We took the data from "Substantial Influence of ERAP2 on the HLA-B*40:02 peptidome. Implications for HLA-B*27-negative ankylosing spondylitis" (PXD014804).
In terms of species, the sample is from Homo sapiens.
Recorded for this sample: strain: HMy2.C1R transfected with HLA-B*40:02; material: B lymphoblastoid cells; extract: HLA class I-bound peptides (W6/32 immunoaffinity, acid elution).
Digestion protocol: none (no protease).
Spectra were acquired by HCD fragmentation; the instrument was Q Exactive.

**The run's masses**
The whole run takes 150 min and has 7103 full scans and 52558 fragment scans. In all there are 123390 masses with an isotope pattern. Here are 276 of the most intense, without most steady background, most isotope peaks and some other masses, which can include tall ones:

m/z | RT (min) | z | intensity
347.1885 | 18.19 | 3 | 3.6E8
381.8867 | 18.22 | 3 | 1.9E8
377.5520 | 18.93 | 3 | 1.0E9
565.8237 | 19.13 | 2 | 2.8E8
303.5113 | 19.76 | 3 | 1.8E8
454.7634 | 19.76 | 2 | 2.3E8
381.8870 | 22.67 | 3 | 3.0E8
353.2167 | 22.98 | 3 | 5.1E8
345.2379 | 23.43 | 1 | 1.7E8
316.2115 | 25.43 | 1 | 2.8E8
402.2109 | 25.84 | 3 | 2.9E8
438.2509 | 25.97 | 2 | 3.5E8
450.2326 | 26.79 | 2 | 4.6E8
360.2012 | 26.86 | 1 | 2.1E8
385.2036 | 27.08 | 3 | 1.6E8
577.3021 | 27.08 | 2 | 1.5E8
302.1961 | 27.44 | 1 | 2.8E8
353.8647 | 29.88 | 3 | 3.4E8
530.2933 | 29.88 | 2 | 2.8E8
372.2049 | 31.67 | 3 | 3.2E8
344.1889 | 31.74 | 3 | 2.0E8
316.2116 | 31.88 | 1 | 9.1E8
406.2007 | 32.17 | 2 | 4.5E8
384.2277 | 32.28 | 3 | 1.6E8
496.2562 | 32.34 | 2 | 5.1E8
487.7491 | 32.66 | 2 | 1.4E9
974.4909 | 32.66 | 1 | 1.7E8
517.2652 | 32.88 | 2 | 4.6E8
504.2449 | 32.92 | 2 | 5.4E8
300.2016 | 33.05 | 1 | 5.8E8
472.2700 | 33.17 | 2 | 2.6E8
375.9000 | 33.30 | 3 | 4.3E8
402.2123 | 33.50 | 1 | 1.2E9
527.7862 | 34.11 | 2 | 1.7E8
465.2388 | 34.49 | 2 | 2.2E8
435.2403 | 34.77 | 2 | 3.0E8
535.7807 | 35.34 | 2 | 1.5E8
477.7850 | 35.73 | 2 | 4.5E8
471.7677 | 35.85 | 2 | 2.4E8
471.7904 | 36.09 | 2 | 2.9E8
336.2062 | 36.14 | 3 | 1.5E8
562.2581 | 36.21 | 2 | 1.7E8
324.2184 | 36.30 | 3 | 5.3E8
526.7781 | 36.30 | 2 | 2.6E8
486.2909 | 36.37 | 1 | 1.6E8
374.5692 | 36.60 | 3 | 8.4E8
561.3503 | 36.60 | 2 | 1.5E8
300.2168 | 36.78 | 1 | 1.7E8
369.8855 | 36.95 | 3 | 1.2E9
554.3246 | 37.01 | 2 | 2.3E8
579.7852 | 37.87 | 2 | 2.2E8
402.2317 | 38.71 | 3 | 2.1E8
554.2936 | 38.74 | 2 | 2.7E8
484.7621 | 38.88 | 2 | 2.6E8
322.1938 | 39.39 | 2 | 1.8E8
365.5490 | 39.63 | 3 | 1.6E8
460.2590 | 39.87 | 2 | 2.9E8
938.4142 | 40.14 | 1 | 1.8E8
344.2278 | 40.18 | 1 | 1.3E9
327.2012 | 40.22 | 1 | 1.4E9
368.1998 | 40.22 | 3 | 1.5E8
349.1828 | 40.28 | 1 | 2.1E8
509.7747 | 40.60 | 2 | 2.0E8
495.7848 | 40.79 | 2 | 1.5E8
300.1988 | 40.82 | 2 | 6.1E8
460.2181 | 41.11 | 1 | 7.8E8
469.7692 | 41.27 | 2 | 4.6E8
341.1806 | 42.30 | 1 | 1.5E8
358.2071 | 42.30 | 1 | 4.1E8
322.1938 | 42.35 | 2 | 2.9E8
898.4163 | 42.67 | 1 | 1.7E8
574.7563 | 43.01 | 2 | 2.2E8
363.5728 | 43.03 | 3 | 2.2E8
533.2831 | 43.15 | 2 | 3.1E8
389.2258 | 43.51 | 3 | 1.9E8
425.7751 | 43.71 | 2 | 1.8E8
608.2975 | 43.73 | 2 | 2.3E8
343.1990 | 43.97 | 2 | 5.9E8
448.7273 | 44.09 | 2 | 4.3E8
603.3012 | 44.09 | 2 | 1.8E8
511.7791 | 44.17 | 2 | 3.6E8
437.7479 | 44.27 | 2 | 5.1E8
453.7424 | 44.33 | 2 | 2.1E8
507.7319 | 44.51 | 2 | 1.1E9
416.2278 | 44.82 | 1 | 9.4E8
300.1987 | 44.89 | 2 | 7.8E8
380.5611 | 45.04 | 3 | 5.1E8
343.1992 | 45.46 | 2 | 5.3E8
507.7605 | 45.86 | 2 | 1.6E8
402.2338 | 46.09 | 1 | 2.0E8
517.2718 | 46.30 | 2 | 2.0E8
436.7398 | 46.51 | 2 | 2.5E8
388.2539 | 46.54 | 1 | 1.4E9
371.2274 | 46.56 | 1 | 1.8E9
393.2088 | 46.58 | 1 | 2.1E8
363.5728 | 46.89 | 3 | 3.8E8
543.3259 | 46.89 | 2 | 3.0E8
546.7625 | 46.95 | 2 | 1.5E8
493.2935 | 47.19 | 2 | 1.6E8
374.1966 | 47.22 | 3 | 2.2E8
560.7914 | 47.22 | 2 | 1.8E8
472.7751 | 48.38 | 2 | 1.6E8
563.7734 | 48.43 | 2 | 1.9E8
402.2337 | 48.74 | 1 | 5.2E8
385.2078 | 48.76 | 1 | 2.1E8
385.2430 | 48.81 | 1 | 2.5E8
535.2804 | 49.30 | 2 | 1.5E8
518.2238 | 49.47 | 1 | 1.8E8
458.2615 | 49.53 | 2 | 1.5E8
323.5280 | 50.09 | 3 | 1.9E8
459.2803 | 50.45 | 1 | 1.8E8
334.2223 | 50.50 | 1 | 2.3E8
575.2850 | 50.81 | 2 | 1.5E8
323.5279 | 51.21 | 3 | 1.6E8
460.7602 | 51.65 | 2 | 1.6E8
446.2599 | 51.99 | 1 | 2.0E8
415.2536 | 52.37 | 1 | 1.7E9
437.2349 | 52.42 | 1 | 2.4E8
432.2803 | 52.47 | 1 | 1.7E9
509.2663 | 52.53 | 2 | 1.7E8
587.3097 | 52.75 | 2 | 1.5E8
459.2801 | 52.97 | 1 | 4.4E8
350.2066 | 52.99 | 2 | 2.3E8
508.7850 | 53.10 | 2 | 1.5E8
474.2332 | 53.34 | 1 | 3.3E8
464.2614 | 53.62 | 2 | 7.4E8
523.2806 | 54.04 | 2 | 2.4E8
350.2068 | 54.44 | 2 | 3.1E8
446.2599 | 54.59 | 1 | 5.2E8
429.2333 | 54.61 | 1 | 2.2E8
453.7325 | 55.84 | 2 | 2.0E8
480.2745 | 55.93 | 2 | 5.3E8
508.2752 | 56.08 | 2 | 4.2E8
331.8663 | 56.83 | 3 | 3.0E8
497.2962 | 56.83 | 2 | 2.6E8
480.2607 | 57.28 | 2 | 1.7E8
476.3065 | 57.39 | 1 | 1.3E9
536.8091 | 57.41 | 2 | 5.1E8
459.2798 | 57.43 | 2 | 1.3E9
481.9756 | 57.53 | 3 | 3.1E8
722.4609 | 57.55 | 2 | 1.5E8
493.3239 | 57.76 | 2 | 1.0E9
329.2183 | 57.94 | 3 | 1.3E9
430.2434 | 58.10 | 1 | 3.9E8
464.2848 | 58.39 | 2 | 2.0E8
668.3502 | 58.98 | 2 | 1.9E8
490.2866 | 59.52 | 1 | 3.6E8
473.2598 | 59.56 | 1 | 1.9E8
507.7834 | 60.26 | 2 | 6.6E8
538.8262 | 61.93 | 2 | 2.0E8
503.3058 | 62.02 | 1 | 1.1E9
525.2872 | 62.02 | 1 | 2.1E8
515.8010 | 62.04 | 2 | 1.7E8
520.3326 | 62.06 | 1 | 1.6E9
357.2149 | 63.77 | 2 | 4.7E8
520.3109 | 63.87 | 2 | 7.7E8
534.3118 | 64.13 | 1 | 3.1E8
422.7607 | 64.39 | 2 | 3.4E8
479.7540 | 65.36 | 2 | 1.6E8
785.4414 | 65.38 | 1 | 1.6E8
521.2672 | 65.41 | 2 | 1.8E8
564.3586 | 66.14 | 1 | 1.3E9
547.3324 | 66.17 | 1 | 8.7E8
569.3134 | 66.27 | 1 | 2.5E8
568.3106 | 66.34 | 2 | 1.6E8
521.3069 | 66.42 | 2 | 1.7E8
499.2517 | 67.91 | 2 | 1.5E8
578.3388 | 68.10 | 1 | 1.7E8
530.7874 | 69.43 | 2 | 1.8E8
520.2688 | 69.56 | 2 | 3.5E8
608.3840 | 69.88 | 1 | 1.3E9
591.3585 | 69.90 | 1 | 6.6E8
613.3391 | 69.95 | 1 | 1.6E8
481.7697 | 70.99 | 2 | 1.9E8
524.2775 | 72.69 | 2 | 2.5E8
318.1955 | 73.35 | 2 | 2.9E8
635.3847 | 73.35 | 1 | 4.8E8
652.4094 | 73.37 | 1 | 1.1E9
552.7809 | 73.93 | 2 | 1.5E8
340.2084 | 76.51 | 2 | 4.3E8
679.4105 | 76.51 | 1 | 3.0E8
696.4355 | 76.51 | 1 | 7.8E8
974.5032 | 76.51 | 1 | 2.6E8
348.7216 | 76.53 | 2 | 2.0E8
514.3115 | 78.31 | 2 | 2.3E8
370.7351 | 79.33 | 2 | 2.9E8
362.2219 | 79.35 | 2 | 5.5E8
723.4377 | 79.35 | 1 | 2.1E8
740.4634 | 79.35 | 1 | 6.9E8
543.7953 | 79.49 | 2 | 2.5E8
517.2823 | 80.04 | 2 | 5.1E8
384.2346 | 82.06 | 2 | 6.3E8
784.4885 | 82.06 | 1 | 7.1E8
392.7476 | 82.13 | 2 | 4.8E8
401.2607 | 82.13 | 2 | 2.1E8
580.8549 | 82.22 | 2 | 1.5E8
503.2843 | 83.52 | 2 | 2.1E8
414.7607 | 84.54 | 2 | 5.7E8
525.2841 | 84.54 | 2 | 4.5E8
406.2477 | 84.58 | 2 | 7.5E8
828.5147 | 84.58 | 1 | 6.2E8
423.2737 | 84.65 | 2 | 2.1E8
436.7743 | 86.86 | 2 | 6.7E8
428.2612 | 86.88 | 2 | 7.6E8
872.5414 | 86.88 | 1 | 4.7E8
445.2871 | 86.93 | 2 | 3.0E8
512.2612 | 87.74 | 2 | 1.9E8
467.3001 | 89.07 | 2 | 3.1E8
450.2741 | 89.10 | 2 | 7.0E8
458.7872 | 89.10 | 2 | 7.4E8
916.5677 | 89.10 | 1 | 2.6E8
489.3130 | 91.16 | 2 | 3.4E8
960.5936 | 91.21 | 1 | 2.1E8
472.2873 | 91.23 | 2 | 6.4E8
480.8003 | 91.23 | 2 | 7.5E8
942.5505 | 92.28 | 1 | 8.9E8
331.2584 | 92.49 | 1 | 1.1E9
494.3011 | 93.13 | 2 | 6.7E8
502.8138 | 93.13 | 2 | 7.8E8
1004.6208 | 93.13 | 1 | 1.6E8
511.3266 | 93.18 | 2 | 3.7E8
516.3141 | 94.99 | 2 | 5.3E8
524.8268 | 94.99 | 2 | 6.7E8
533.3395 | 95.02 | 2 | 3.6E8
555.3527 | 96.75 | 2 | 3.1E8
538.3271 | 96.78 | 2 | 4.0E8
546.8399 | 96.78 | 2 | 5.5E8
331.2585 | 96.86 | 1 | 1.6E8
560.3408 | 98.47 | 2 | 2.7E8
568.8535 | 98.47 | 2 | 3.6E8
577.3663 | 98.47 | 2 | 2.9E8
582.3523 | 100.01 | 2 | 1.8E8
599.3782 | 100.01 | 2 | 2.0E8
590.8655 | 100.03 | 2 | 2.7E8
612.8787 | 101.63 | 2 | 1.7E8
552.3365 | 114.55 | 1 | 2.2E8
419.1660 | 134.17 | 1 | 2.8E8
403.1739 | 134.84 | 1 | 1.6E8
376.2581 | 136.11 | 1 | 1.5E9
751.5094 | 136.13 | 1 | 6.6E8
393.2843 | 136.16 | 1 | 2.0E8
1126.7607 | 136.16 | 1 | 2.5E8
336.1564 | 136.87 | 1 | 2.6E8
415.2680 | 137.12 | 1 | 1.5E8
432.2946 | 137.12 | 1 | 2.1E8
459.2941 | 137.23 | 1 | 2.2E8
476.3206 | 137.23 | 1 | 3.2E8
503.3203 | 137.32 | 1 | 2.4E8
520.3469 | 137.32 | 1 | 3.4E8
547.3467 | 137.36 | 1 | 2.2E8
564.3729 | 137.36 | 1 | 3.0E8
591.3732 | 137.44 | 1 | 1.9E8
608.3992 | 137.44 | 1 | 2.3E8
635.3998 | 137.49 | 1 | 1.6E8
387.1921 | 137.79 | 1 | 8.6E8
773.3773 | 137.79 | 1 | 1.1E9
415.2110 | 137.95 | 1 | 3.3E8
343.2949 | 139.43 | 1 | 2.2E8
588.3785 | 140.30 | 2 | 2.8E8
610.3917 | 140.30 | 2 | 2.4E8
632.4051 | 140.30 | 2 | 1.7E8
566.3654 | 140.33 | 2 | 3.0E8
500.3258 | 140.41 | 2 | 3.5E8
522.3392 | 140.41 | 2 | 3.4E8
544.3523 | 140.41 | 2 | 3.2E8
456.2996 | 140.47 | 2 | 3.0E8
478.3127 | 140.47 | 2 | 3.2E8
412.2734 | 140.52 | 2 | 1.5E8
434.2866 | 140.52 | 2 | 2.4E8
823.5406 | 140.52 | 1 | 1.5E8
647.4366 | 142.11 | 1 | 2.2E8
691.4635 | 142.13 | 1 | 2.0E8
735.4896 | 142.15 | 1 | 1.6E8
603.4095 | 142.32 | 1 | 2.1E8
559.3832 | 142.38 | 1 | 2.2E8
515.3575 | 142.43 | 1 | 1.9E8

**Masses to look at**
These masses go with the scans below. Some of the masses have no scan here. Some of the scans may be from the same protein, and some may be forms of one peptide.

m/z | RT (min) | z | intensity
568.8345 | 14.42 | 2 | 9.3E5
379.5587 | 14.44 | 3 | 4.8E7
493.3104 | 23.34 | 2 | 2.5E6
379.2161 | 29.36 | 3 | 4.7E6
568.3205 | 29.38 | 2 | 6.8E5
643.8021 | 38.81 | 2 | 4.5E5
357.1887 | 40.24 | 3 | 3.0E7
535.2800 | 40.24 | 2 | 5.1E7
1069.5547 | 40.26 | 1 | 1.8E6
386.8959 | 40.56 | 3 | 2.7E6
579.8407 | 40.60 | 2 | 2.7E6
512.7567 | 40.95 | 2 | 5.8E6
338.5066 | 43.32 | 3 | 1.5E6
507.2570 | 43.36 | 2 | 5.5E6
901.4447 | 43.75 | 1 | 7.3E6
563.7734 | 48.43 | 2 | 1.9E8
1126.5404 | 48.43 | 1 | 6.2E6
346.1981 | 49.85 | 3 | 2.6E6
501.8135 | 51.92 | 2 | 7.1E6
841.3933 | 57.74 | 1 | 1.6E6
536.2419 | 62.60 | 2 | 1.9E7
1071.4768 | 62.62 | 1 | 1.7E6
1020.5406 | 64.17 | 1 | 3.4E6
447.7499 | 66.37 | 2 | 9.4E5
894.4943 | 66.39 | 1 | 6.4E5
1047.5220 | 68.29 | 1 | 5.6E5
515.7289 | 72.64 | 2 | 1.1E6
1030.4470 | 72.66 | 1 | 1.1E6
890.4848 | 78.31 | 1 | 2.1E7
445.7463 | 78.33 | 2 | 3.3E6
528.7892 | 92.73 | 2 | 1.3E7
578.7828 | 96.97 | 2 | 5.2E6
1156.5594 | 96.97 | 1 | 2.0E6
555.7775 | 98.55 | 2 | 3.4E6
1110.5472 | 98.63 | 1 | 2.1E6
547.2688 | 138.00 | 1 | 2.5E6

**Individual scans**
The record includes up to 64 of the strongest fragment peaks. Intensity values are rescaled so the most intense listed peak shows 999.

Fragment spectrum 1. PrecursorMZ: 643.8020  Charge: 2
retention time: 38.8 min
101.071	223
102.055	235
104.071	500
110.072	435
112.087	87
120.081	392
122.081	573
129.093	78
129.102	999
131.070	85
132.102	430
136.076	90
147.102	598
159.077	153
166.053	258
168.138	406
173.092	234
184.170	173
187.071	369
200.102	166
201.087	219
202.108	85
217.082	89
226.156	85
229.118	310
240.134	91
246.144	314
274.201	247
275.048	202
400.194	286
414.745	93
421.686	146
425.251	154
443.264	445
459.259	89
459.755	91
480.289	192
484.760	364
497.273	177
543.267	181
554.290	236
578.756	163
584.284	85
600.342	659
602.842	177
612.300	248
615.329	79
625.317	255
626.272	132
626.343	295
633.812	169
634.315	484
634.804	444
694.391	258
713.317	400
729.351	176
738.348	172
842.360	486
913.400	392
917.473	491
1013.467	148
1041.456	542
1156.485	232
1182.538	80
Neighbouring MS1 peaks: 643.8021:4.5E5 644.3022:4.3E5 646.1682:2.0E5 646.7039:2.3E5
Proposed peptides:
- RENPSEEAQNL (very strong, 99%)
Protein: Splicing factor 3A subunit 3 (SF3A3, Q12874)
Assignments: 101.071: Q immonium, 102.055: E immonium, 112.087: R-NH3 immonium, 132.102: y1, 229.118: y2-NH3, 246.144: y2, 400.194: b3, 421.686: b7(2+), 584.284: b5, 634.804: prec-H2O(2+), 713.317: b6, 842.360: b7, 913.400: b8, 1013.467: a9, 1041.456: b9

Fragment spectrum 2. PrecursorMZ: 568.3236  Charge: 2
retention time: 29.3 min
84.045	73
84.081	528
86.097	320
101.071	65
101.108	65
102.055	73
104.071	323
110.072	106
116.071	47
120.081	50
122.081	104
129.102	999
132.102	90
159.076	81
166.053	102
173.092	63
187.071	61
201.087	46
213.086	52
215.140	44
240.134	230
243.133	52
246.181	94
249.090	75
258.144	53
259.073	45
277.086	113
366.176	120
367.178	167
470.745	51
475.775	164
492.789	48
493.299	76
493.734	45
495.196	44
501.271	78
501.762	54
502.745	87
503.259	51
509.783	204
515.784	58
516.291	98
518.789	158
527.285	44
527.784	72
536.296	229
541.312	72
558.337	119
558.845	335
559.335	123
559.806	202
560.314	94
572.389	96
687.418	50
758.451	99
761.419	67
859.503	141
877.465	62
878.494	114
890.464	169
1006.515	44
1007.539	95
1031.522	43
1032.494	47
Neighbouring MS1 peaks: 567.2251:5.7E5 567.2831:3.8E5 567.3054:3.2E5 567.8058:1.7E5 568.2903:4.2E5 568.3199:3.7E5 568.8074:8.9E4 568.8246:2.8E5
Proposed peptides:
- KEFKEVEKV (very strong, 99%)
Protein: Protein FAM228B (FAM228B, P0C875)
Assignments: 84.045: E-H2O immonium, 84.081: K-NH3 immonium, 101.108: a1, 102.055: E immonium, 120.081: F immonium, 240.134: b2-H2O, 246.181: y2, 258.144: b2, 501.271: b8-NH3(2+), 509.783: b8(2+), 559.806: prec-NH3(2+), 761.419: b6, 878.494: y7, 890.464: b7, 1007.539: y8

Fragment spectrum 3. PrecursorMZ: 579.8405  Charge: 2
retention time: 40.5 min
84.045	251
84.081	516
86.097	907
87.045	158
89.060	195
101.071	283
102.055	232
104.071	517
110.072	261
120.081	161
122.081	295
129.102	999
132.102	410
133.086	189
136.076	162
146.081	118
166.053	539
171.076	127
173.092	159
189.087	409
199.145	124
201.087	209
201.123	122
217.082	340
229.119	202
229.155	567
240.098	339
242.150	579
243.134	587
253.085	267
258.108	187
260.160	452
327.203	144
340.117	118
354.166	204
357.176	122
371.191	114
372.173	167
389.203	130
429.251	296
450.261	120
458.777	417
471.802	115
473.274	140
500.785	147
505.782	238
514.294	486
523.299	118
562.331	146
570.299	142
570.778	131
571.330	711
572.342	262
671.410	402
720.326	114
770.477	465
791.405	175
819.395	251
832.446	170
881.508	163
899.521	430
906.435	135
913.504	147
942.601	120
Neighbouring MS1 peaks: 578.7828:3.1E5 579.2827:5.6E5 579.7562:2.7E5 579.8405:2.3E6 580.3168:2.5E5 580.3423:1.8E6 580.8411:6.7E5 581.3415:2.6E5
Proposed peptides:
- SEKKVVVEQL (very strong, 99%)
Protein: Mannose-6-phosphate isomerase (MPI, P34949)
Assignments: 84.045: E-H2O immonium, 84.081: K-NH3 immonium, 86.097: L/I immonium, 101.071: Q immonium, 102.055: E immonium, 132.102: y1, 189.087: a2, 199.145: internal VV, 201.123: internal VE-CO, 217.082: b2, 229.119: internal VE, 240.098: internal EQ-H2O, 242.150: y2-H2O, 243.134: y2-NH3, 258.108: internal EQ, 260.160: y2, 327.203: b6-H2O(2+), 357.176: internal VEQ, 371.191: y3-H2O, 372.173: y3-NH3, 389.203: y3, 450.261: b8(2+), 471.802: y8(2+), 473.274: b4, 505.782: b9-NH3(2+), 514.294: b9(2+), 571.330: prec-NH3(2+), 572.342: b5, 671.410: b6, 770.477: b7, 881.508: b8-H2O, 899.521: b8, 942.601: y8

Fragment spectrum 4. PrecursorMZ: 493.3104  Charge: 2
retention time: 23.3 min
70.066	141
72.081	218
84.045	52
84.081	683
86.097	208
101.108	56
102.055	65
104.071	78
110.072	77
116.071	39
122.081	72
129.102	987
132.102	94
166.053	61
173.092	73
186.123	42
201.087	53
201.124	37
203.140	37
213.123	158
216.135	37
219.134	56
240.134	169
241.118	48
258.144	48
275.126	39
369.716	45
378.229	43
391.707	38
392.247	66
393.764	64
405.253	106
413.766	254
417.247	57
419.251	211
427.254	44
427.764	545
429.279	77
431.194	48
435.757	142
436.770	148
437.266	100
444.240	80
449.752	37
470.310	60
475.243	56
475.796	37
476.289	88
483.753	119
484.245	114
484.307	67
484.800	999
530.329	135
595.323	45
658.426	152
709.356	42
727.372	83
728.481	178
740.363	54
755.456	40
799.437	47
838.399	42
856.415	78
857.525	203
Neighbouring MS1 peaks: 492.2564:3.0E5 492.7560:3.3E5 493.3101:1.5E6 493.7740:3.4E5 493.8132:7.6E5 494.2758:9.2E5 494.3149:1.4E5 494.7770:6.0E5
Proposed peptides:
- KEKRLQAL (moderate, 75%)
Protein: Thioredoxin domain-containing protein 9 (TXNDC9, O14530), if the peptide is right
Assignments: 84.045: E-H2O immonium, 84.081: K-NH3 immonium, 86.097: L/I immonium, 101.108: a1, 102.055: E immonium, 132.102: y1, 203.140: y2, 240.134: b2-H2O, 241.118: b2-NH3, 258.144: b2, 392.247: b6(2+), 419.251: b7-NH3(2+), 427.254: y4-NH3, 427.764: b7(2+), 484.307: prec-H2O(2+), 484.800: prec-NH3(2+), 728.481: y6, 857.525: y7

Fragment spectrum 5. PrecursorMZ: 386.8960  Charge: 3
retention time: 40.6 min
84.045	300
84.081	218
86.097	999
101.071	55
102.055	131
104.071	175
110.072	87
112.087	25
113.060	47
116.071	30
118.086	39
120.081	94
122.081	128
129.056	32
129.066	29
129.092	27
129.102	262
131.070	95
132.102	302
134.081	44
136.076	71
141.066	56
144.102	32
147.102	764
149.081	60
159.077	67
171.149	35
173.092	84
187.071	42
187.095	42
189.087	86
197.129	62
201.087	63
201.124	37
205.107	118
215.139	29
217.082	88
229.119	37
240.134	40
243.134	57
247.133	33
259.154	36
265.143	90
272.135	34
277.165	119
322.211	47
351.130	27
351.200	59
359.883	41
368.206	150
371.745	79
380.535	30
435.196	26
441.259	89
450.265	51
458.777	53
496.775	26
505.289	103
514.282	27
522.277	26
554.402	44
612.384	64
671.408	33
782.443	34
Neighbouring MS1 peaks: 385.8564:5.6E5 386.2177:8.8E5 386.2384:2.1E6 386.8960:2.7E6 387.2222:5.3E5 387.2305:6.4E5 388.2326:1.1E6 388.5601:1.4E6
Same neutral mass as scan 3, in a different charge state and at about the same time. The peaks in common include scan 3's b2, b6, b8(2+) and y1.
Proposed peptides:
- SEKKVVVEQL (strong, 95%)
Protein: Mannose-6-phosphate isomerase (MPI, P34949)
Assignments: 84.045: E-H2O immonium, 84.081: K-NH3 immonium, 86.097: L/I immonium, 101.071: Q immonium, 102.055: E immonium, 132.102: y1, 173.092: b3(2+), 189.087: a2, 217.082: b2, 243.134: y2-NH3, 441.259: b8-H2O(2+), 450.265: b8(2+), 505.289: b9-H2O(2+), 671.408: b6

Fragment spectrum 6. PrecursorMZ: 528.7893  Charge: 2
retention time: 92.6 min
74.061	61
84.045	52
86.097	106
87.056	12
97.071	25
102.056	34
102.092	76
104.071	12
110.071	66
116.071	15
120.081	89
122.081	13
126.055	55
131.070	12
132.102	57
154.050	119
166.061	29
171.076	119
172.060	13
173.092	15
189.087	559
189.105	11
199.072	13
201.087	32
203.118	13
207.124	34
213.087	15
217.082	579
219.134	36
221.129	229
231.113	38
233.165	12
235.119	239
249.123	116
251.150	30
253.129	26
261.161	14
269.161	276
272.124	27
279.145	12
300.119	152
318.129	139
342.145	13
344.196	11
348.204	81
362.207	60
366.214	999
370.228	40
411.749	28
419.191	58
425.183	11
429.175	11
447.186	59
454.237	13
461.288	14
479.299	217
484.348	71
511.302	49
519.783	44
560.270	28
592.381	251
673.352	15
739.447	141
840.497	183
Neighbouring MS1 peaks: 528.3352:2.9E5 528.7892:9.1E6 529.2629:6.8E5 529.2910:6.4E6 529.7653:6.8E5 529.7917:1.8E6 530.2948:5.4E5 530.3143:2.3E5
Proposed peptides:
- SETFLLPHL (very strong, 99%)
Protein: Nucleolar protein 11 (NOL11, Q9H8H0)
Assignments: 74.061: T immonium, 84.045: E-H2O immonium, 86.097: L/I immonium, 102.056: E immonium, 110.071: H immonium, 120.081: F immonium, 132.102: y1, 189.087: a2, 199.072: b2-H2O, 207.124: internal PH-CO, 217.082: b2, 221.129: internal TF-CO, 231.113: internal TF-H2O, 233.165: internal FL-CO, 235.119: internal PH, 249.123: internal TF, 251.150: y2-H2O, 261.161: internal FL, 269.161: y2, 300.119: b3-H2O, 318.129: b3, 344.196: internal TFL-H2O, 348.204: y3-H2O, 362.207: internal TFL, 366.214: y3, 370.228: y6(2+), 411.749: y7-H2O(2+), 447.186: b4-H2O, 454.237: b8-H2O(2+), 461.288: y4-H2O, 479.299: y4, 519.783: prec-H2O(2+), 560.270: b5-H2O, 592.381: y5, 673.352: b6-H2O, 739.447: y6, 840.497: y7

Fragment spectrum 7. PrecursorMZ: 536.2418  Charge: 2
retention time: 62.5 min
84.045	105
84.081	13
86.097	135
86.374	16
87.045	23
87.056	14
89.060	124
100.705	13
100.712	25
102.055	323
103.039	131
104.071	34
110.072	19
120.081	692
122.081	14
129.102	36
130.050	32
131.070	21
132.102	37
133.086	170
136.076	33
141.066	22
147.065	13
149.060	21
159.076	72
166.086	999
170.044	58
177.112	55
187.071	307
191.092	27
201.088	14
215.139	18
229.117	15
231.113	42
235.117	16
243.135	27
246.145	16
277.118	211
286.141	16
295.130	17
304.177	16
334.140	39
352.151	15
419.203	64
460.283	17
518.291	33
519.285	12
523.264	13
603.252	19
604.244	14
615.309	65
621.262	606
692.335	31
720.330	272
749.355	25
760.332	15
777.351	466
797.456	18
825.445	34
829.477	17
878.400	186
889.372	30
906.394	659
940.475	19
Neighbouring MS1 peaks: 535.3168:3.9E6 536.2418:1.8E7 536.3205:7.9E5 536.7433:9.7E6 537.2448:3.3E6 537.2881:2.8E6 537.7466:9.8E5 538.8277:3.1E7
Proposed peptides:
- RFDSDVGEF (strong, 95%)
Protein: HLA class II histocompatibility antigen, DP beta 1 chain (HLA-DPB1, P04440) (or a close relative)
Assignments: 84.045: E-H2O immonium, 102.055: E immonium, 120.081: F immonium, 159.076: internal GE-CO, 166.086: y1, 187.071: internal GE, 277.118: y2-H2O, 286.141: internal VGE, 295.130: y2, 304.177: b2, 334.140: y3-H2O, 352.151: y3, 419.203: b3, 603.252: b5-H2O, 621.262: b5, 692.335: a6, 720.330: b6, 749.355: a7, 760.332: b7-NH3, 777.351: b7, 878.400: a8, 889.372: b8-NH3, 906.394: b8

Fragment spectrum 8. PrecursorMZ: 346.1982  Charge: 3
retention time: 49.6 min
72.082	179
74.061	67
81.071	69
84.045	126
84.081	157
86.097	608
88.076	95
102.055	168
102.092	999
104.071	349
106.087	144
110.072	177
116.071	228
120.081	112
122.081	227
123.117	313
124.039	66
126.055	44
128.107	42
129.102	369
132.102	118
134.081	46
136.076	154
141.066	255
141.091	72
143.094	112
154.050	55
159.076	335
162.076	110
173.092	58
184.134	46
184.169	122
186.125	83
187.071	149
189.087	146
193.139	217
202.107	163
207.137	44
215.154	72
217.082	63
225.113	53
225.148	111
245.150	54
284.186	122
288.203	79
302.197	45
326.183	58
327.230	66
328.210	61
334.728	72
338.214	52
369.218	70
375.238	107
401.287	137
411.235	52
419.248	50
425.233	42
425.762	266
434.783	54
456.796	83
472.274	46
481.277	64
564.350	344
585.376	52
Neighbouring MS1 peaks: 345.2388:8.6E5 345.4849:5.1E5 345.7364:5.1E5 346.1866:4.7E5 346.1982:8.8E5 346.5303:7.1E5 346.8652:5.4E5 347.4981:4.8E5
Proposed peptides:
- GETGKYLRL (very strong, 99%)
Protein: Proto-oncogene tyrosine-protein kinase Src (SRC, P12931)
Assignments: 74.061: T immonium, 84.045: E-H2O immonium, 84.081: K-NH3 immonium, 86.097: L/I immonium, 102.055: E immonium, 132.102: y1, 136.076: Y immonium, 159.076: a2, 187.071: b2, 288.203: y2, 338.214: y5-NH3(2+), 375.238: y6(2+), 401.287: y3, 425.762: y7(2+), 481.277: y8-H2O(2+), 564.350: y4

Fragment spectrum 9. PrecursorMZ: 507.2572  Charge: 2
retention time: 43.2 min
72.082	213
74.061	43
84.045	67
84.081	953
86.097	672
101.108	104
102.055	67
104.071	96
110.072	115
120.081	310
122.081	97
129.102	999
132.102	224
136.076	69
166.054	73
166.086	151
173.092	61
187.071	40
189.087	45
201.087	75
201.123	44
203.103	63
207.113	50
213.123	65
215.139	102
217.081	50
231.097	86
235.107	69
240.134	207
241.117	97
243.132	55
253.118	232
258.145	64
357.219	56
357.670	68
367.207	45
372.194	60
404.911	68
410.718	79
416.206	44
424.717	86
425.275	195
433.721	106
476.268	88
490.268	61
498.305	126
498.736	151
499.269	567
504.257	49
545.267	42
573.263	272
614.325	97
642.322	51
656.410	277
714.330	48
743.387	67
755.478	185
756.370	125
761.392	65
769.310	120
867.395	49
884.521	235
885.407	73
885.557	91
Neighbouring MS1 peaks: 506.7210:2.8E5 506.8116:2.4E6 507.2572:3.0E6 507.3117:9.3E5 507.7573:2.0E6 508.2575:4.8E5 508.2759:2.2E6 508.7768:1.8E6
Proposed peptides:
- KENGGKFSF (very strong, 98%)
Protein: Protein mono-ADP-ribosyltransferase PARP4 (PARP4, Q9UKK3)
Assignments: 84.045: E-H2O immonium, 84.081: K-NH3 immonium, 101.108: a1, 102.055: E immonium, 120.081: F immonium, 166.086: y1, 235.107: y2-H2O, 240.134: b2-H2O, 241.117: b2-NH3, 253.118: y2, 258.145: b2, 416.206: b8-NH3(2+), 424.717: b8(2+), 498.736: prec-NH3(2+), 614.325: b6, 642.322: y6, 743.387: b7-H2O, 756.370: y7, 761.392: b7, 867.395: y8-H2O, 885.407: y8

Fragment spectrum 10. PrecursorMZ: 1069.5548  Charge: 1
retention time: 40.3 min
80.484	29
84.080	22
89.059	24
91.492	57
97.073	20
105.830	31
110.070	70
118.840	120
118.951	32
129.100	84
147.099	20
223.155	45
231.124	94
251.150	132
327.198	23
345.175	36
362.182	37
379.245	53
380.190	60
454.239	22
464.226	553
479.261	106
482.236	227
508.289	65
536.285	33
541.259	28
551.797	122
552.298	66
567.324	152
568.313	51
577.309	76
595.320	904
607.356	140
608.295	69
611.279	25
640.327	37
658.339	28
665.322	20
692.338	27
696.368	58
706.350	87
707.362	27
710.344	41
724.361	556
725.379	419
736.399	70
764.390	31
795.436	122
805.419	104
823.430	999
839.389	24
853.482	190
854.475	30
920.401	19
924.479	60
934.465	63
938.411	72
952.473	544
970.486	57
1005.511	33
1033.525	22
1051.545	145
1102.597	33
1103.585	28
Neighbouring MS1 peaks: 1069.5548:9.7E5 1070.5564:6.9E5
Proposed peptides:
- SEKHIEVEV (very strong, 99%)
Protein: Nucleolar protein 11 (NOL11, Q9H8H0)
Assignments: 84.080: K-NH3 immonium, 110.070: H immonium, 223.155: internal HI-CO, 251.150: internal HI, 345.175: b3, 362.182: internal HIE-H2O, 379.245: internal KHI, 380.190: internal HIE, 454.239: a4, 464.226: b4-H2O, 479.261: internal HIEV, 482.236: b4, 508.289: internal EKHI, 567.324: a5, 577.309: b5-H2O, 595.320: b5, 696.368: a6, 706.350: b6-H2O, 724.361: b6, 725.379: y6, 795.436: a7, 805.419: b7-H2O, 823.430: b7, 853.482: y7, 924.479: a8, 934.465: b8-H2O, 952.473: b8, 1051.545: prec-H2O

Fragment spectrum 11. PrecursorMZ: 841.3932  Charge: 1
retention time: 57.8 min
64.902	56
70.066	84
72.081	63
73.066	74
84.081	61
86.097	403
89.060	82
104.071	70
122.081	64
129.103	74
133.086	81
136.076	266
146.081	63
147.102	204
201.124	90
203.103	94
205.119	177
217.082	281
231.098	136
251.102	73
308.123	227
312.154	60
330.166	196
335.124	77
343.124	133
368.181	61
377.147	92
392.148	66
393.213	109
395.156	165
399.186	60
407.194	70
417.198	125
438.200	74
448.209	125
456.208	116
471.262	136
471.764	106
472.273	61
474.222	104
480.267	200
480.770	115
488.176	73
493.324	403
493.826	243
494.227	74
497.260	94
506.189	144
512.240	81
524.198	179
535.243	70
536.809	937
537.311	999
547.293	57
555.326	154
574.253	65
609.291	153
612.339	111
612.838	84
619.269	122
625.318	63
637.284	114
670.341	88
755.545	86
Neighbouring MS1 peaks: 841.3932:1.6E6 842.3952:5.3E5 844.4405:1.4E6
Proposed peptides:
- SEISGYSV (very strong, 99%)
Protein: Importin-4 (IPO4, Q8TEX9)
Assignments: 72.081: V immonium, 86.097: L/I immonium, 136.076: Y immonium, 205.119: y2, 217.082: b2, 308.123: internal SGY, 330.166: b3, 368.181: y3, 395.156: internal SGYS, 399.186: b4-H2O, 407.194: y4-H2O, 417.198: b4, 456.208: b5-H2O, 474.222: b5, 494.227: y5-H2O, 512.240: y5, 609.291: a6, 619.269: b6-H2O, 625.318: y6, 637.284: b6

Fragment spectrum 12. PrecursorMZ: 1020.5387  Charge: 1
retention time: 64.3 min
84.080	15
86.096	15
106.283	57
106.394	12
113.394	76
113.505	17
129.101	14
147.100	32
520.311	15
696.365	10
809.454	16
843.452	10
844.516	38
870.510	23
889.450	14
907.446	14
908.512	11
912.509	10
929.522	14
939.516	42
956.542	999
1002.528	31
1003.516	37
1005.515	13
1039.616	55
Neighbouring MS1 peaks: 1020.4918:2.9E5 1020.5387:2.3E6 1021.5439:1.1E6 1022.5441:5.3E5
Proposed peptides:
- REM[Oxidation]ETLIL (weak, 60%)
Protein: G2/mitotic-specific cyclin-B2 (CCNB2, O95067), if the peptide is right
Assignments: 86.096: L/I immonium, 889.450: b7, 956.542: prec-CH4SO, 1002.528: prec-H2O, 1003.516: prec-NH3

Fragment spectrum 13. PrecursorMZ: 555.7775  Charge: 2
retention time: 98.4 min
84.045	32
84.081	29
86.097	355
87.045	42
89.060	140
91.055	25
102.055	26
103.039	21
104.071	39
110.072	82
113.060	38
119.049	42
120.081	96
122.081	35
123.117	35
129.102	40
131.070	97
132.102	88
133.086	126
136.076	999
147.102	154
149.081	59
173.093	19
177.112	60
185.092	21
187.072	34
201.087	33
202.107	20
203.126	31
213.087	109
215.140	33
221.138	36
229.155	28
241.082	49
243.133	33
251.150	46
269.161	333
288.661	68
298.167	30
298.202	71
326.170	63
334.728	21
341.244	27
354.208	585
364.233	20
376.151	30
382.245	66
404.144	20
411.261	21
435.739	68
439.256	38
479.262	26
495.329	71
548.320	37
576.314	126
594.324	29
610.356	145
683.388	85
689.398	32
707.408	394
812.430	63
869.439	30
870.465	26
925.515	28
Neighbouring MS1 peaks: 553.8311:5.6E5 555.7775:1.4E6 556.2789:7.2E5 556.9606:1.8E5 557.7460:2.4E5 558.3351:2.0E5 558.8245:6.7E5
Proposed peptides:
- [Gln->pyro-Glu]-QEYPDLIHI (very strong, 99%)
Protein: Nuclear body protein SP140-like protein (SP140L, Q9H930) (or a close relative)
Assignments: 84.045: a1, 86.097: L/I immonium, 102.055: E immonium, 110.072: H immonium, 132.102: y1, 136.076: Y immonium, 213.087: a2, 241.082: b2, 251.150: y2-H2O, 269.161: y2, 326.170: internal PDL, 354.208: y6(2+), 364.233: y3-H2O, 376.151: a3, 382.245: y3, 404.144: b3, 435.739: y7(2+), 439.256: internal PDLI, 479.262: internal DLIH, 495.329: y4, 576.314: internal PDLIH, 610.356: y5, 689.398: y6-H2O, 707.408: y6, 870.465: y7

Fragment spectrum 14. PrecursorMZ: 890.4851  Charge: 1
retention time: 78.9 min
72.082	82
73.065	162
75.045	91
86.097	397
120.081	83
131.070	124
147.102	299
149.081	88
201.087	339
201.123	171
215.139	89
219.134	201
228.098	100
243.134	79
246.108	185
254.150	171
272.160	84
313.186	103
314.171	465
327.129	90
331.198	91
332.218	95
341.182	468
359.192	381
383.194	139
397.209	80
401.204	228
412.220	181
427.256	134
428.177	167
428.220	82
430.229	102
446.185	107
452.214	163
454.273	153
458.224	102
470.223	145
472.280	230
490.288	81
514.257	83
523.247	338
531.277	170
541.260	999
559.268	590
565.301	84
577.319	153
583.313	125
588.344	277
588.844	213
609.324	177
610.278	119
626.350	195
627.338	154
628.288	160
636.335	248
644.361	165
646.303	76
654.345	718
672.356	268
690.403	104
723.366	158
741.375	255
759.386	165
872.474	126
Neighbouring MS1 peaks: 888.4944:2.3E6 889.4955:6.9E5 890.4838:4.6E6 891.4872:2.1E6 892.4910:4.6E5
Proposed peptides:
- AELSGTLSL (very strong, 99%)
Protein: E3 ubiquitin-protein transferase RMND5A (RMND5A, Q9H871)
Assignments: 86.097: L/I immonium, 201.087: b2, 201.123: y2-H2O, 215.139: internal TL, 219.134: y2, 228.098: internal SGT-H2O, 243.134: internal EL, 246.108: internal SGT, 254.150: internal GTL-H2O, 272.160: internal GTL, 314.171: b3, 332.218: y3, 359.192: internal LSGT, 383.194: b4-H2O, 401.204: b4, 430.229: a5, 458.224: b5, 472.280: y5-H2O, 490.288: y5, 531.277: a6, 541.260: b6-H2O, 559.268: b6, 577.319: y6, 644.361: a7, 654.345: b7-H2O, 672.356: b7, 690.403: y7, 741.375: b8-H2O, 759.386: b8, 872.474: prec-H2O

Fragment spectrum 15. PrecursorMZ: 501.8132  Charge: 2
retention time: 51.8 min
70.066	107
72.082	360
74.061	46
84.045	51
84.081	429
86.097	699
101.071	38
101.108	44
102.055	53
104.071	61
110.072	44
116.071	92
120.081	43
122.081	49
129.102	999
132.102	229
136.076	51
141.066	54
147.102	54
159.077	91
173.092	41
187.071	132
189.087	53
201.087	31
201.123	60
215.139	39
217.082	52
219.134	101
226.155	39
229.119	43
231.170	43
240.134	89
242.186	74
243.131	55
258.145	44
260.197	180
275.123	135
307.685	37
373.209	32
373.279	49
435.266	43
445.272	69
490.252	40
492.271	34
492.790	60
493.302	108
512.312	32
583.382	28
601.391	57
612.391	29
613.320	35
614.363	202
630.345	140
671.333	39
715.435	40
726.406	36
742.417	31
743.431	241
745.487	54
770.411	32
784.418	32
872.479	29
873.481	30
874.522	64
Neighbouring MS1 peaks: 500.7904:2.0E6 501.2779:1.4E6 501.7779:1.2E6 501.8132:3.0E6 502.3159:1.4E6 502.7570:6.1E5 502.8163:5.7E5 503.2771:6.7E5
Proposed peptides:
- KESTAIIKL (very strong, 99%)
Protein: Ras-related GTP-binding protein D (RRAGD, Q9NQL2)
Assignments: 74.061: T immonium, 84.045: E-H2O immonium, 84.081: K-NH3 immonium, 86.097: L/I immonium, 101.108: a1, 102.055: E immonium, 132.102: y1, 240.134: b2-H2O, 242.186: y2-H2O, 258.145: b2, 260.197: y2, 373.209: internal STAI, 373.279: y3, 493.302: prec-NH3(2+), 613.320: b6-NH3, 630.345: b6, 715.435: a7, 726.406: b7-NH3, 743.431: b7, 745.487: y7, 874.522: y8

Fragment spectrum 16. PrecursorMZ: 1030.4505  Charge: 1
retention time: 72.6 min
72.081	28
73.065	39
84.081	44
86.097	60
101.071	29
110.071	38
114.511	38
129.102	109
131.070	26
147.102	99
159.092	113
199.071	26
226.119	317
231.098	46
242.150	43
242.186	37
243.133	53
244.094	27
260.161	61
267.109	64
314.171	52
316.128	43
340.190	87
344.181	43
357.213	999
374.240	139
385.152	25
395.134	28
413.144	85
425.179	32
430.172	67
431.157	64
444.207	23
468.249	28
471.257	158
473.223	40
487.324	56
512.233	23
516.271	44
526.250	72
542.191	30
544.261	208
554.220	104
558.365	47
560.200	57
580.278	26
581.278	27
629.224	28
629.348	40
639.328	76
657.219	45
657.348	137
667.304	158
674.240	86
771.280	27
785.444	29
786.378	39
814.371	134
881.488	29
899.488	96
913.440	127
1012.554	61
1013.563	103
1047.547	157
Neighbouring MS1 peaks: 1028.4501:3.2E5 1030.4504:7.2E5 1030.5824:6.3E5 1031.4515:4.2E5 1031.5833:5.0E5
Proposed peptides:
- EDWENPQL (very strong, 99%)
Protein: G2/mitotic-specific cyclin-B2 (CCNB2, O95067)
Assignments: 86.097: L/I immonium, 101.071: Q immonium, 159.092: W immonium, 242.150: y2-H2O, 260.161: y2, 357.213: y3, 430.172: internal WEN, 431.157: b3, 471.257: y4, 542.191: b4-H2O, 560.200: b4, 657.219: b5-NH3, 674.240: b5, 786.378: y6

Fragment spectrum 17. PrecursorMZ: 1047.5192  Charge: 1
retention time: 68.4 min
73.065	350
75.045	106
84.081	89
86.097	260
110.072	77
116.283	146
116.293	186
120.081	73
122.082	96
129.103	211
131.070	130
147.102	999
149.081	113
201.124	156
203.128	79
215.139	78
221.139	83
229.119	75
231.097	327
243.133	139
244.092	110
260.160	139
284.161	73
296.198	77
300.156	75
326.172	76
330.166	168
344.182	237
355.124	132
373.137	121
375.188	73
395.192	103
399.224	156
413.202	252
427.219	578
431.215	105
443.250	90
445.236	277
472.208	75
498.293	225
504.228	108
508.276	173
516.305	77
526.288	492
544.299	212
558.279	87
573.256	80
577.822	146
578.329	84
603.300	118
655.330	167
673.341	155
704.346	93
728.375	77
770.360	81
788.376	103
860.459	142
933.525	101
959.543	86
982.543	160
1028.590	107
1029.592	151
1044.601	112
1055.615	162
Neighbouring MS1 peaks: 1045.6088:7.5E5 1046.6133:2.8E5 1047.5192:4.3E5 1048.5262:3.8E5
Proposed peptides:
- TEITVEDQL (very strong, 99%)
Protein: Non-selective voltage-gated ion channel VDAC1 (VDAC1, P21796)
Assignments: 86.097: L/I immonium, 231.097: b2, 260.160: y2, 330.166: internal TVE, 344.182: b3, 355.124: internal EDQ-H2O, 373.137: internal EDQ, 375.188: y3, 427.219: b4-H2O, 443.250: internal EITV, 472.208: internal VEDQ, 504.228: y4, 516.305: a5, 526.288: b5-H2O, 544.299: b5, 603.300: y5, 655.330: b6-H2O, 673.341: b6, 704.346: y6, 770.360: b7-H2O, 788.376: b7

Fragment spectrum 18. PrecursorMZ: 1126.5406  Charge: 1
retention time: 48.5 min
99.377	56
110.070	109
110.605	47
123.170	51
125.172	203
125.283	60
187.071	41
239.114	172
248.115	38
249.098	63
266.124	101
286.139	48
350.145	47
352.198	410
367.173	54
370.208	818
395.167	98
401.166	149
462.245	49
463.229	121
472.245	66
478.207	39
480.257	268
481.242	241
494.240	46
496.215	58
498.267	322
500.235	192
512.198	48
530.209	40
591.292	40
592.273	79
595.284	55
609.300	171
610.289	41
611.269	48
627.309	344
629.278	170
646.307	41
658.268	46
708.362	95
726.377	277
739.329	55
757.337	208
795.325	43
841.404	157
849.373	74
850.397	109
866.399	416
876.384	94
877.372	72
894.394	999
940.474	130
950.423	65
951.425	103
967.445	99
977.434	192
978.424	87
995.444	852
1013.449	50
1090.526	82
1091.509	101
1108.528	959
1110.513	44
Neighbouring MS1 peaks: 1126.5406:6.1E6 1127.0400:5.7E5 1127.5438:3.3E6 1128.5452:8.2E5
Proposed peptides:
- GEVDVEQHTL (very strong, 99%)
Protein: G2/mitotic-specific cyclin-B2 (CCNB2, O95067) (or a close relative)
Assignments: 110.070: H immonium, 187.071: b2, 239.114: internal HT, 266.124: internal QH, 286.139: b3, 352.198: y3-H2O, 367.173: internal QHT, 370.208: y3, 395.167: internal EQH, 401.166: b4, 480.257: y4-H2O, 496.215: internal EQHT, 498.267: y4, 500.235: b5, 609.300: y5-H2O, 611.269: b6-H2O, 627.309: y5, 629.278: b6, 708.362: y6-H2O, 726.377: y6, 739.329: b7-H2O, 757.337: b7, 841.404: y7, 866.399: a8, 876.384: b8-H2O, 877.372: b8-NH3, 894.394: b8, 940.474: y8, 967.445: a9, 977.434: b9-H2O, 978.424: b9-NH3, 995.444: b9, 1108.528: prec-H2O

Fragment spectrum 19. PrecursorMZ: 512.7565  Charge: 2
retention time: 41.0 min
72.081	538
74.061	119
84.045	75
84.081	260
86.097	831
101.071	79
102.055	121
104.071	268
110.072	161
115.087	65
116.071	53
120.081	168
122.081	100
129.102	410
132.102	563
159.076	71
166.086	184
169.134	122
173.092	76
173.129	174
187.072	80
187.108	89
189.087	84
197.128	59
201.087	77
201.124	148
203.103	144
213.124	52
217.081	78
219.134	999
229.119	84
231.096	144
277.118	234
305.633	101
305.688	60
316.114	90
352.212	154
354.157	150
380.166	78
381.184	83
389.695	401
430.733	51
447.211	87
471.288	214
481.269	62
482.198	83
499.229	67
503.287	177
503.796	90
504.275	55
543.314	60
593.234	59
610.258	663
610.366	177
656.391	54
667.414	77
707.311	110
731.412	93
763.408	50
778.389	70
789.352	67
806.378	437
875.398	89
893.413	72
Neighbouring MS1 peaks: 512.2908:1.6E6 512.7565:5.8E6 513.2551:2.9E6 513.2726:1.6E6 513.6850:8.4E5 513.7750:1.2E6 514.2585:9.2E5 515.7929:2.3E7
Proposed peptides:
- TENHQPVSL (very strong, 99%)
Protein: Zinc finger protein 75A (ZNF75A, Q96N20)
Assignments: 72.081: V immonium, 74.061: a1, 84.045: E-H2O immonium, 86.097: L/I immonium, 101.071: Q immonium, 102.055: E immonium, 110.072: H immonium, 132.102: y1, 169.134: internal PV-CO, 187.108: internal VS, 197.128: internal PV, 201.124: y2-H2O, 203.103: a2, 219.134: y2, 231.096: b2, 305.633: b5(2+), 354.157: b6(2+), 380.166: internal NHQ, 447.211: b8(2+), 482.198: b4, 543.314: y5, 593.234: b5-NH3, 610.258: b5, 707.311: b6, 778.389: a7, 789.352: b7-NH3, 806.378: b7, 875.398: b8-H2O, 893.413: b8

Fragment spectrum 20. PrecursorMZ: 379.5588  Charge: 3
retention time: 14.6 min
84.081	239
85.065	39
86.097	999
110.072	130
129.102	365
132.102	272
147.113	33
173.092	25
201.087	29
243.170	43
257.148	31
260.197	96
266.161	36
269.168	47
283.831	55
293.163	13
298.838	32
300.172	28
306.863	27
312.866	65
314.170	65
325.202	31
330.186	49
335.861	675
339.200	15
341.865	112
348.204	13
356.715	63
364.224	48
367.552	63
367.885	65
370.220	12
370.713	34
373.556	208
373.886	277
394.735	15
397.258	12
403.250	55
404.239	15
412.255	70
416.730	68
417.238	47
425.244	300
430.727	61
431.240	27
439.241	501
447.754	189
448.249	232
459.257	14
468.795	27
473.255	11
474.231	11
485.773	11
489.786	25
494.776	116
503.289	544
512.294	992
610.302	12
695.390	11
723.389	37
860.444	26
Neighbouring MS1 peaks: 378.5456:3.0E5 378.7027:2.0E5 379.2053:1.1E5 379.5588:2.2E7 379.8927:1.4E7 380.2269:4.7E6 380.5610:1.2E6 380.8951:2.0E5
Proposed peptides:
- AERRNIHKL (very strong, 99%)
Protein: Proteasome subunit alpha type-4 (PSMA4, P25789)
Assignments: 84.081: K-NH3 immonium, 86.097: L/I immonium, 110.072: H immonium, 132.102: y1, 173.092: a2, 201.087: b2, 243.170: y2-NH3, 257.148: b4(2+), 260.197: y2, 266.161: internal HK, 312.866: y7(3+), 314.170: b5(2+), 370.713: b6(2+), 373.556: prec-H2O(3+), 373.886: prec-NH3(3+), 397.258: y3, 430.727: b7-NH3(2+), 439.241: b7(2+), 468.795: y7(2+), 494.776: b8-NH3(2+), 503.289: b8(2+), 610.302: b5-NH3, 723.389: b6-NH3, 860.444: b7-NH3

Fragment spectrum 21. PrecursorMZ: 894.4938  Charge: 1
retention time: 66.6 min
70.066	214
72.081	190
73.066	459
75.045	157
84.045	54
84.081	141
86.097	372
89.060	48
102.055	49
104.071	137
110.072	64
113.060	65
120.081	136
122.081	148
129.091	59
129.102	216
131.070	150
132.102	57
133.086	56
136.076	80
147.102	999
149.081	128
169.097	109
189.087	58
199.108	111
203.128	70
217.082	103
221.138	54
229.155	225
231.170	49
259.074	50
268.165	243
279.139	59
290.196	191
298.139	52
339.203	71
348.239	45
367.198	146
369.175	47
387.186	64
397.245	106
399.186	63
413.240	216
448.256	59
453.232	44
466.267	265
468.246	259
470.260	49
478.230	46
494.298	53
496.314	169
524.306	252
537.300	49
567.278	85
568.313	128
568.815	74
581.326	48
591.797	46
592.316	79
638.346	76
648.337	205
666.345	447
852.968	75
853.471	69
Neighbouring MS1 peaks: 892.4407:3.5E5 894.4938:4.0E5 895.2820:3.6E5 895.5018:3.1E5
Proposed peptides:
- AEPTPAVPL (strong, 95%)
Protein: DNA-binding protein REPIN1 (REPIN1, Q9BWE0)
Assignments: 70.066: P immonium, 72.081: V immonium, 84.045: E-H2O immonium, 86.097: L/I immonium, 102.055: E immonium, 132.102: y1, 229.155: y2, 268.165: internal PAV, 298.139: b3, 367.198: internal PTPA, 399.186: b4, 466.267: internal PTPAV, 478.230: b5-H2O, 496.314: y5, 567.278: b6, 638.346: a7, 648.337: b7-H2O, 666.345: b7

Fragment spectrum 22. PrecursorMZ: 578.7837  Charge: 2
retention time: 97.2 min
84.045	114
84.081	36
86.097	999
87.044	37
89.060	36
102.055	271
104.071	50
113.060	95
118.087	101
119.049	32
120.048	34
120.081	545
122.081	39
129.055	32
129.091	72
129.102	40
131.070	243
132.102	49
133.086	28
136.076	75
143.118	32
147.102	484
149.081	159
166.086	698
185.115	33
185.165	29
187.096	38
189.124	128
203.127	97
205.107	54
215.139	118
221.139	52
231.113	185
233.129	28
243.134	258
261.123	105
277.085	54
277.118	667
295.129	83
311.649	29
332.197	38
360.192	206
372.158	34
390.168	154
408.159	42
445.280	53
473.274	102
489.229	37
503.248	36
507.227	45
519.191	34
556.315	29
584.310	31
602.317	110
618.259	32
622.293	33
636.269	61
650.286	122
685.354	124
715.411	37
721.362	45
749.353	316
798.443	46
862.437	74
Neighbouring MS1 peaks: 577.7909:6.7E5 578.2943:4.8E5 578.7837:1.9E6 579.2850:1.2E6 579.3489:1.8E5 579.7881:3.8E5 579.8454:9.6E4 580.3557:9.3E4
Proposed peptides:
- IEM[Oxidation]PYVIEF (very strong, 99%)
Protein: Protein mono-ADP-ribosyltransferase PARP4 (PARP4, Q9UKK3)
Assignments: 84.045: E-H2O immonium, 86.097: L/I immonium, 102.055: E immonium, 120.081: F immonium, 136.076: Y immonium, 166.086: y1, 215.139: a2, 233.129: internal PY-CO, 243.134: b2, 261.123: internal PY, 277.085: internal EM[Oxidation], 277.118: y2-H2O, 295.129: y2, 360.192: internal PYV, 372.158: b3-H2O, 390.168: b3, 408.159: internal M[Oxidation]PY, 473.274: internal PYVI, 507.227: internal M[Oxidation]PYV, 602.317: internal PYVIE, 622.293: a5, 650.286: b5, 685.354: b6-CH4SO, 721.362: a6, 749.353: b6, 798.443: b7-CH4SO, 862.437: b7

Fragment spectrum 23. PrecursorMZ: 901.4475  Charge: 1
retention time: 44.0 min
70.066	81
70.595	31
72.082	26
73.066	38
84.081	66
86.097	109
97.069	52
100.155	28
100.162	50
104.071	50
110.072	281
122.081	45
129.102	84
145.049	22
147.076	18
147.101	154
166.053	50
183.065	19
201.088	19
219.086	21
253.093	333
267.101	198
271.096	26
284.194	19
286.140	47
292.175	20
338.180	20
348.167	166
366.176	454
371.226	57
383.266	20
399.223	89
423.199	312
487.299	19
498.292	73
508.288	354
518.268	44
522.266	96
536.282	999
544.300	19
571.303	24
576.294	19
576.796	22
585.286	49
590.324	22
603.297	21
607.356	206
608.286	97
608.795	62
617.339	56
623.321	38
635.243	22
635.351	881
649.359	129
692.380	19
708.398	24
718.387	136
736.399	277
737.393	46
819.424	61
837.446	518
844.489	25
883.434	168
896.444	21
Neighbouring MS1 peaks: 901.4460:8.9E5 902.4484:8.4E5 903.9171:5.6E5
Proposed peptides:
- HDIGIVTM[Oxidation] (moderate, 65%)
- DGLHLVTM[Oxidation] (very weak, 35%)
More than one sequence is compatible with the scan.
Protein: Adenosine deaminase 2 (ADA2, Q9NZK5), if the peptide is right
Assignments (best match): 72.082: V immonium, 86.097: L/I immonium, 110.072: H immonium, 166.053: y1, 253.093: b2, 267.101: y2, 286.140: internal DIG, 338.180: a3, 366.176: b3, 371.226: internal GIVT, 383.266: internal IGIV, 399.223: internal DIGI, 423.199: b4, 508.288: a5, 518.268: b5-H2O, 536.282: b5, 607.356: a6, 617.339: b6-H2O, 635.351: b6, 649.359: y6, 718.387: b7-H2O, 736.399: b7, 837.446: prec-CH4SO, 883.434: prec-H2O

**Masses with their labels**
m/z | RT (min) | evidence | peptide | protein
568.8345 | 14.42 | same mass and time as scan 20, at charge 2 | AERRNIHKL | PSMA4
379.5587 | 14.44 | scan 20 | AERRNIHKL | PSMA4
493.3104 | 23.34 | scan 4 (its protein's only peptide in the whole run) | KEKRLQAL (uncertain) | TXNDC9, if the peptide is right (rests on one peptide)
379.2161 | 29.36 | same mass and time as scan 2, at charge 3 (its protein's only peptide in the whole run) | KEFKEVEKV | FAM228B (rests on one peptide)
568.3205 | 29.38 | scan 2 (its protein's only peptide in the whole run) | KEFKEVEKV | FAM228B (rests on one peptide)
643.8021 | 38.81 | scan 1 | RENPSEEAQNL | SF3A3
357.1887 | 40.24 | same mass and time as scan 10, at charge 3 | SEKHIEVEV | NOL11
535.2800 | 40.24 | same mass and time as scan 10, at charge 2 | SEKHIEVEV | NOL11
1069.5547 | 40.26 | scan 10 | SEKHIEVEV | NOL11
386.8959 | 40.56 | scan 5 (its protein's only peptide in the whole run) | SEKKVVVEQL | MPI (rests on one peptide)
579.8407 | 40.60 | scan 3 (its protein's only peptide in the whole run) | SEKKVVVEQL | MPI (rests on one peptide)
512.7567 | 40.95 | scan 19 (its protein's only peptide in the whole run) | TENHQPVSL | ZNF75A (rests on one peptide)
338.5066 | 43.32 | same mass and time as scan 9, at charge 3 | KENGGKFSF | PARP4
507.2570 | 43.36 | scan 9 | KENGGKFSF | PARP4
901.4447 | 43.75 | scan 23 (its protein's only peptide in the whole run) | HDIGIVTM[Oxidation] (uncertain) | ADA2, if the peptide is right (rests on one peptide)
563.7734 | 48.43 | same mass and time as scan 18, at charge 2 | GEVDVEQHTL | CCNB2 (or a close relative)
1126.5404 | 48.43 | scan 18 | GEVDVEQHTL | CCNB2 (or a close relative)
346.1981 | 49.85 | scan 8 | GETGKYLRL | SRC
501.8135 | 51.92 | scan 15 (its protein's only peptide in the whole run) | KESTAIIKL | RRAGD (rests on one peptide)
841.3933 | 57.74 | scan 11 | SEISGYSV | IPO4
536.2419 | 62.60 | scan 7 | RFDSDVGEF | HLA-DPB1 (or a close relative)
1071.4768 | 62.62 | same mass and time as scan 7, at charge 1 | RFDSDVGEF | HLA-DPB1 (or a close relative)
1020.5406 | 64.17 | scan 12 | REM[Oxidation]ETLIL (uncertain) | CCNB2, if the peptide is right
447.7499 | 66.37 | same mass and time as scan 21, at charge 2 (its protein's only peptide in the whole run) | AEPTPAVPL | REPIN1 (rests on one peptide)
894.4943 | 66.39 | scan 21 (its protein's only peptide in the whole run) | AEPTPAVPL | REPIN1 (rests on one peptide)
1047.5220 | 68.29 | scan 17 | TEITVEDQL | VDAC1
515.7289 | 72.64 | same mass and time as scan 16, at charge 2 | EDWENPQL | CCNB2
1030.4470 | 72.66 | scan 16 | EDWENPQL | CCNB2
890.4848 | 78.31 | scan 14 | AELSGTLSL | RMND5A
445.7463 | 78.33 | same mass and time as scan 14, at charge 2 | AELSGTLSL | RMND5A
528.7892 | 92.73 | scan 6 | SETFLLPHL | NOL11
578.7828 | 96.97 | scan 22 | IEM[Oxidation]PYVIEF | PARP4
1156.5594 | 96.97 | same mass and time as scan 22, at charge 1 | IEM[Oxidation]PYVIEF | PARP4
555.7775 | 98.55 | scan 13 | [Gln->pyro-Glu]-QEYPDLIHI | SP140L (or a close relative)
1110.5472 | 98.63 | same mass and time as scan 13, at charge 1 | [Gln->pyro-Glu]-QEYPDLIHI | SP140L (or a close relative)
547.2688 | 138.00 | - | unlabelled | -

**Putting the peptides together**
- Scans 6 and 10: 2 peptides of Nucleolar protein 11 (NOL11, Q9H8H0). These scans cover residues 409-417 and 597-605 of its 719 residues.
- Scans 9 and 22: 2 peptides of Protein mono-ADP-ribosyltransferase PARP4 (PARP4, Q9UKK3). These scans cover residues 31-39 and 789-797 of its 1724 residues.
- Scans 16 and 18: 2 peptides of G2/mitotic-specific cyclin-B2 (CCNB2, O95067). These scans cover residues 123-130 and 277-286 of its 398 residues. 1 of the peptides could also come from a close relative. Scan 12 may belong here too.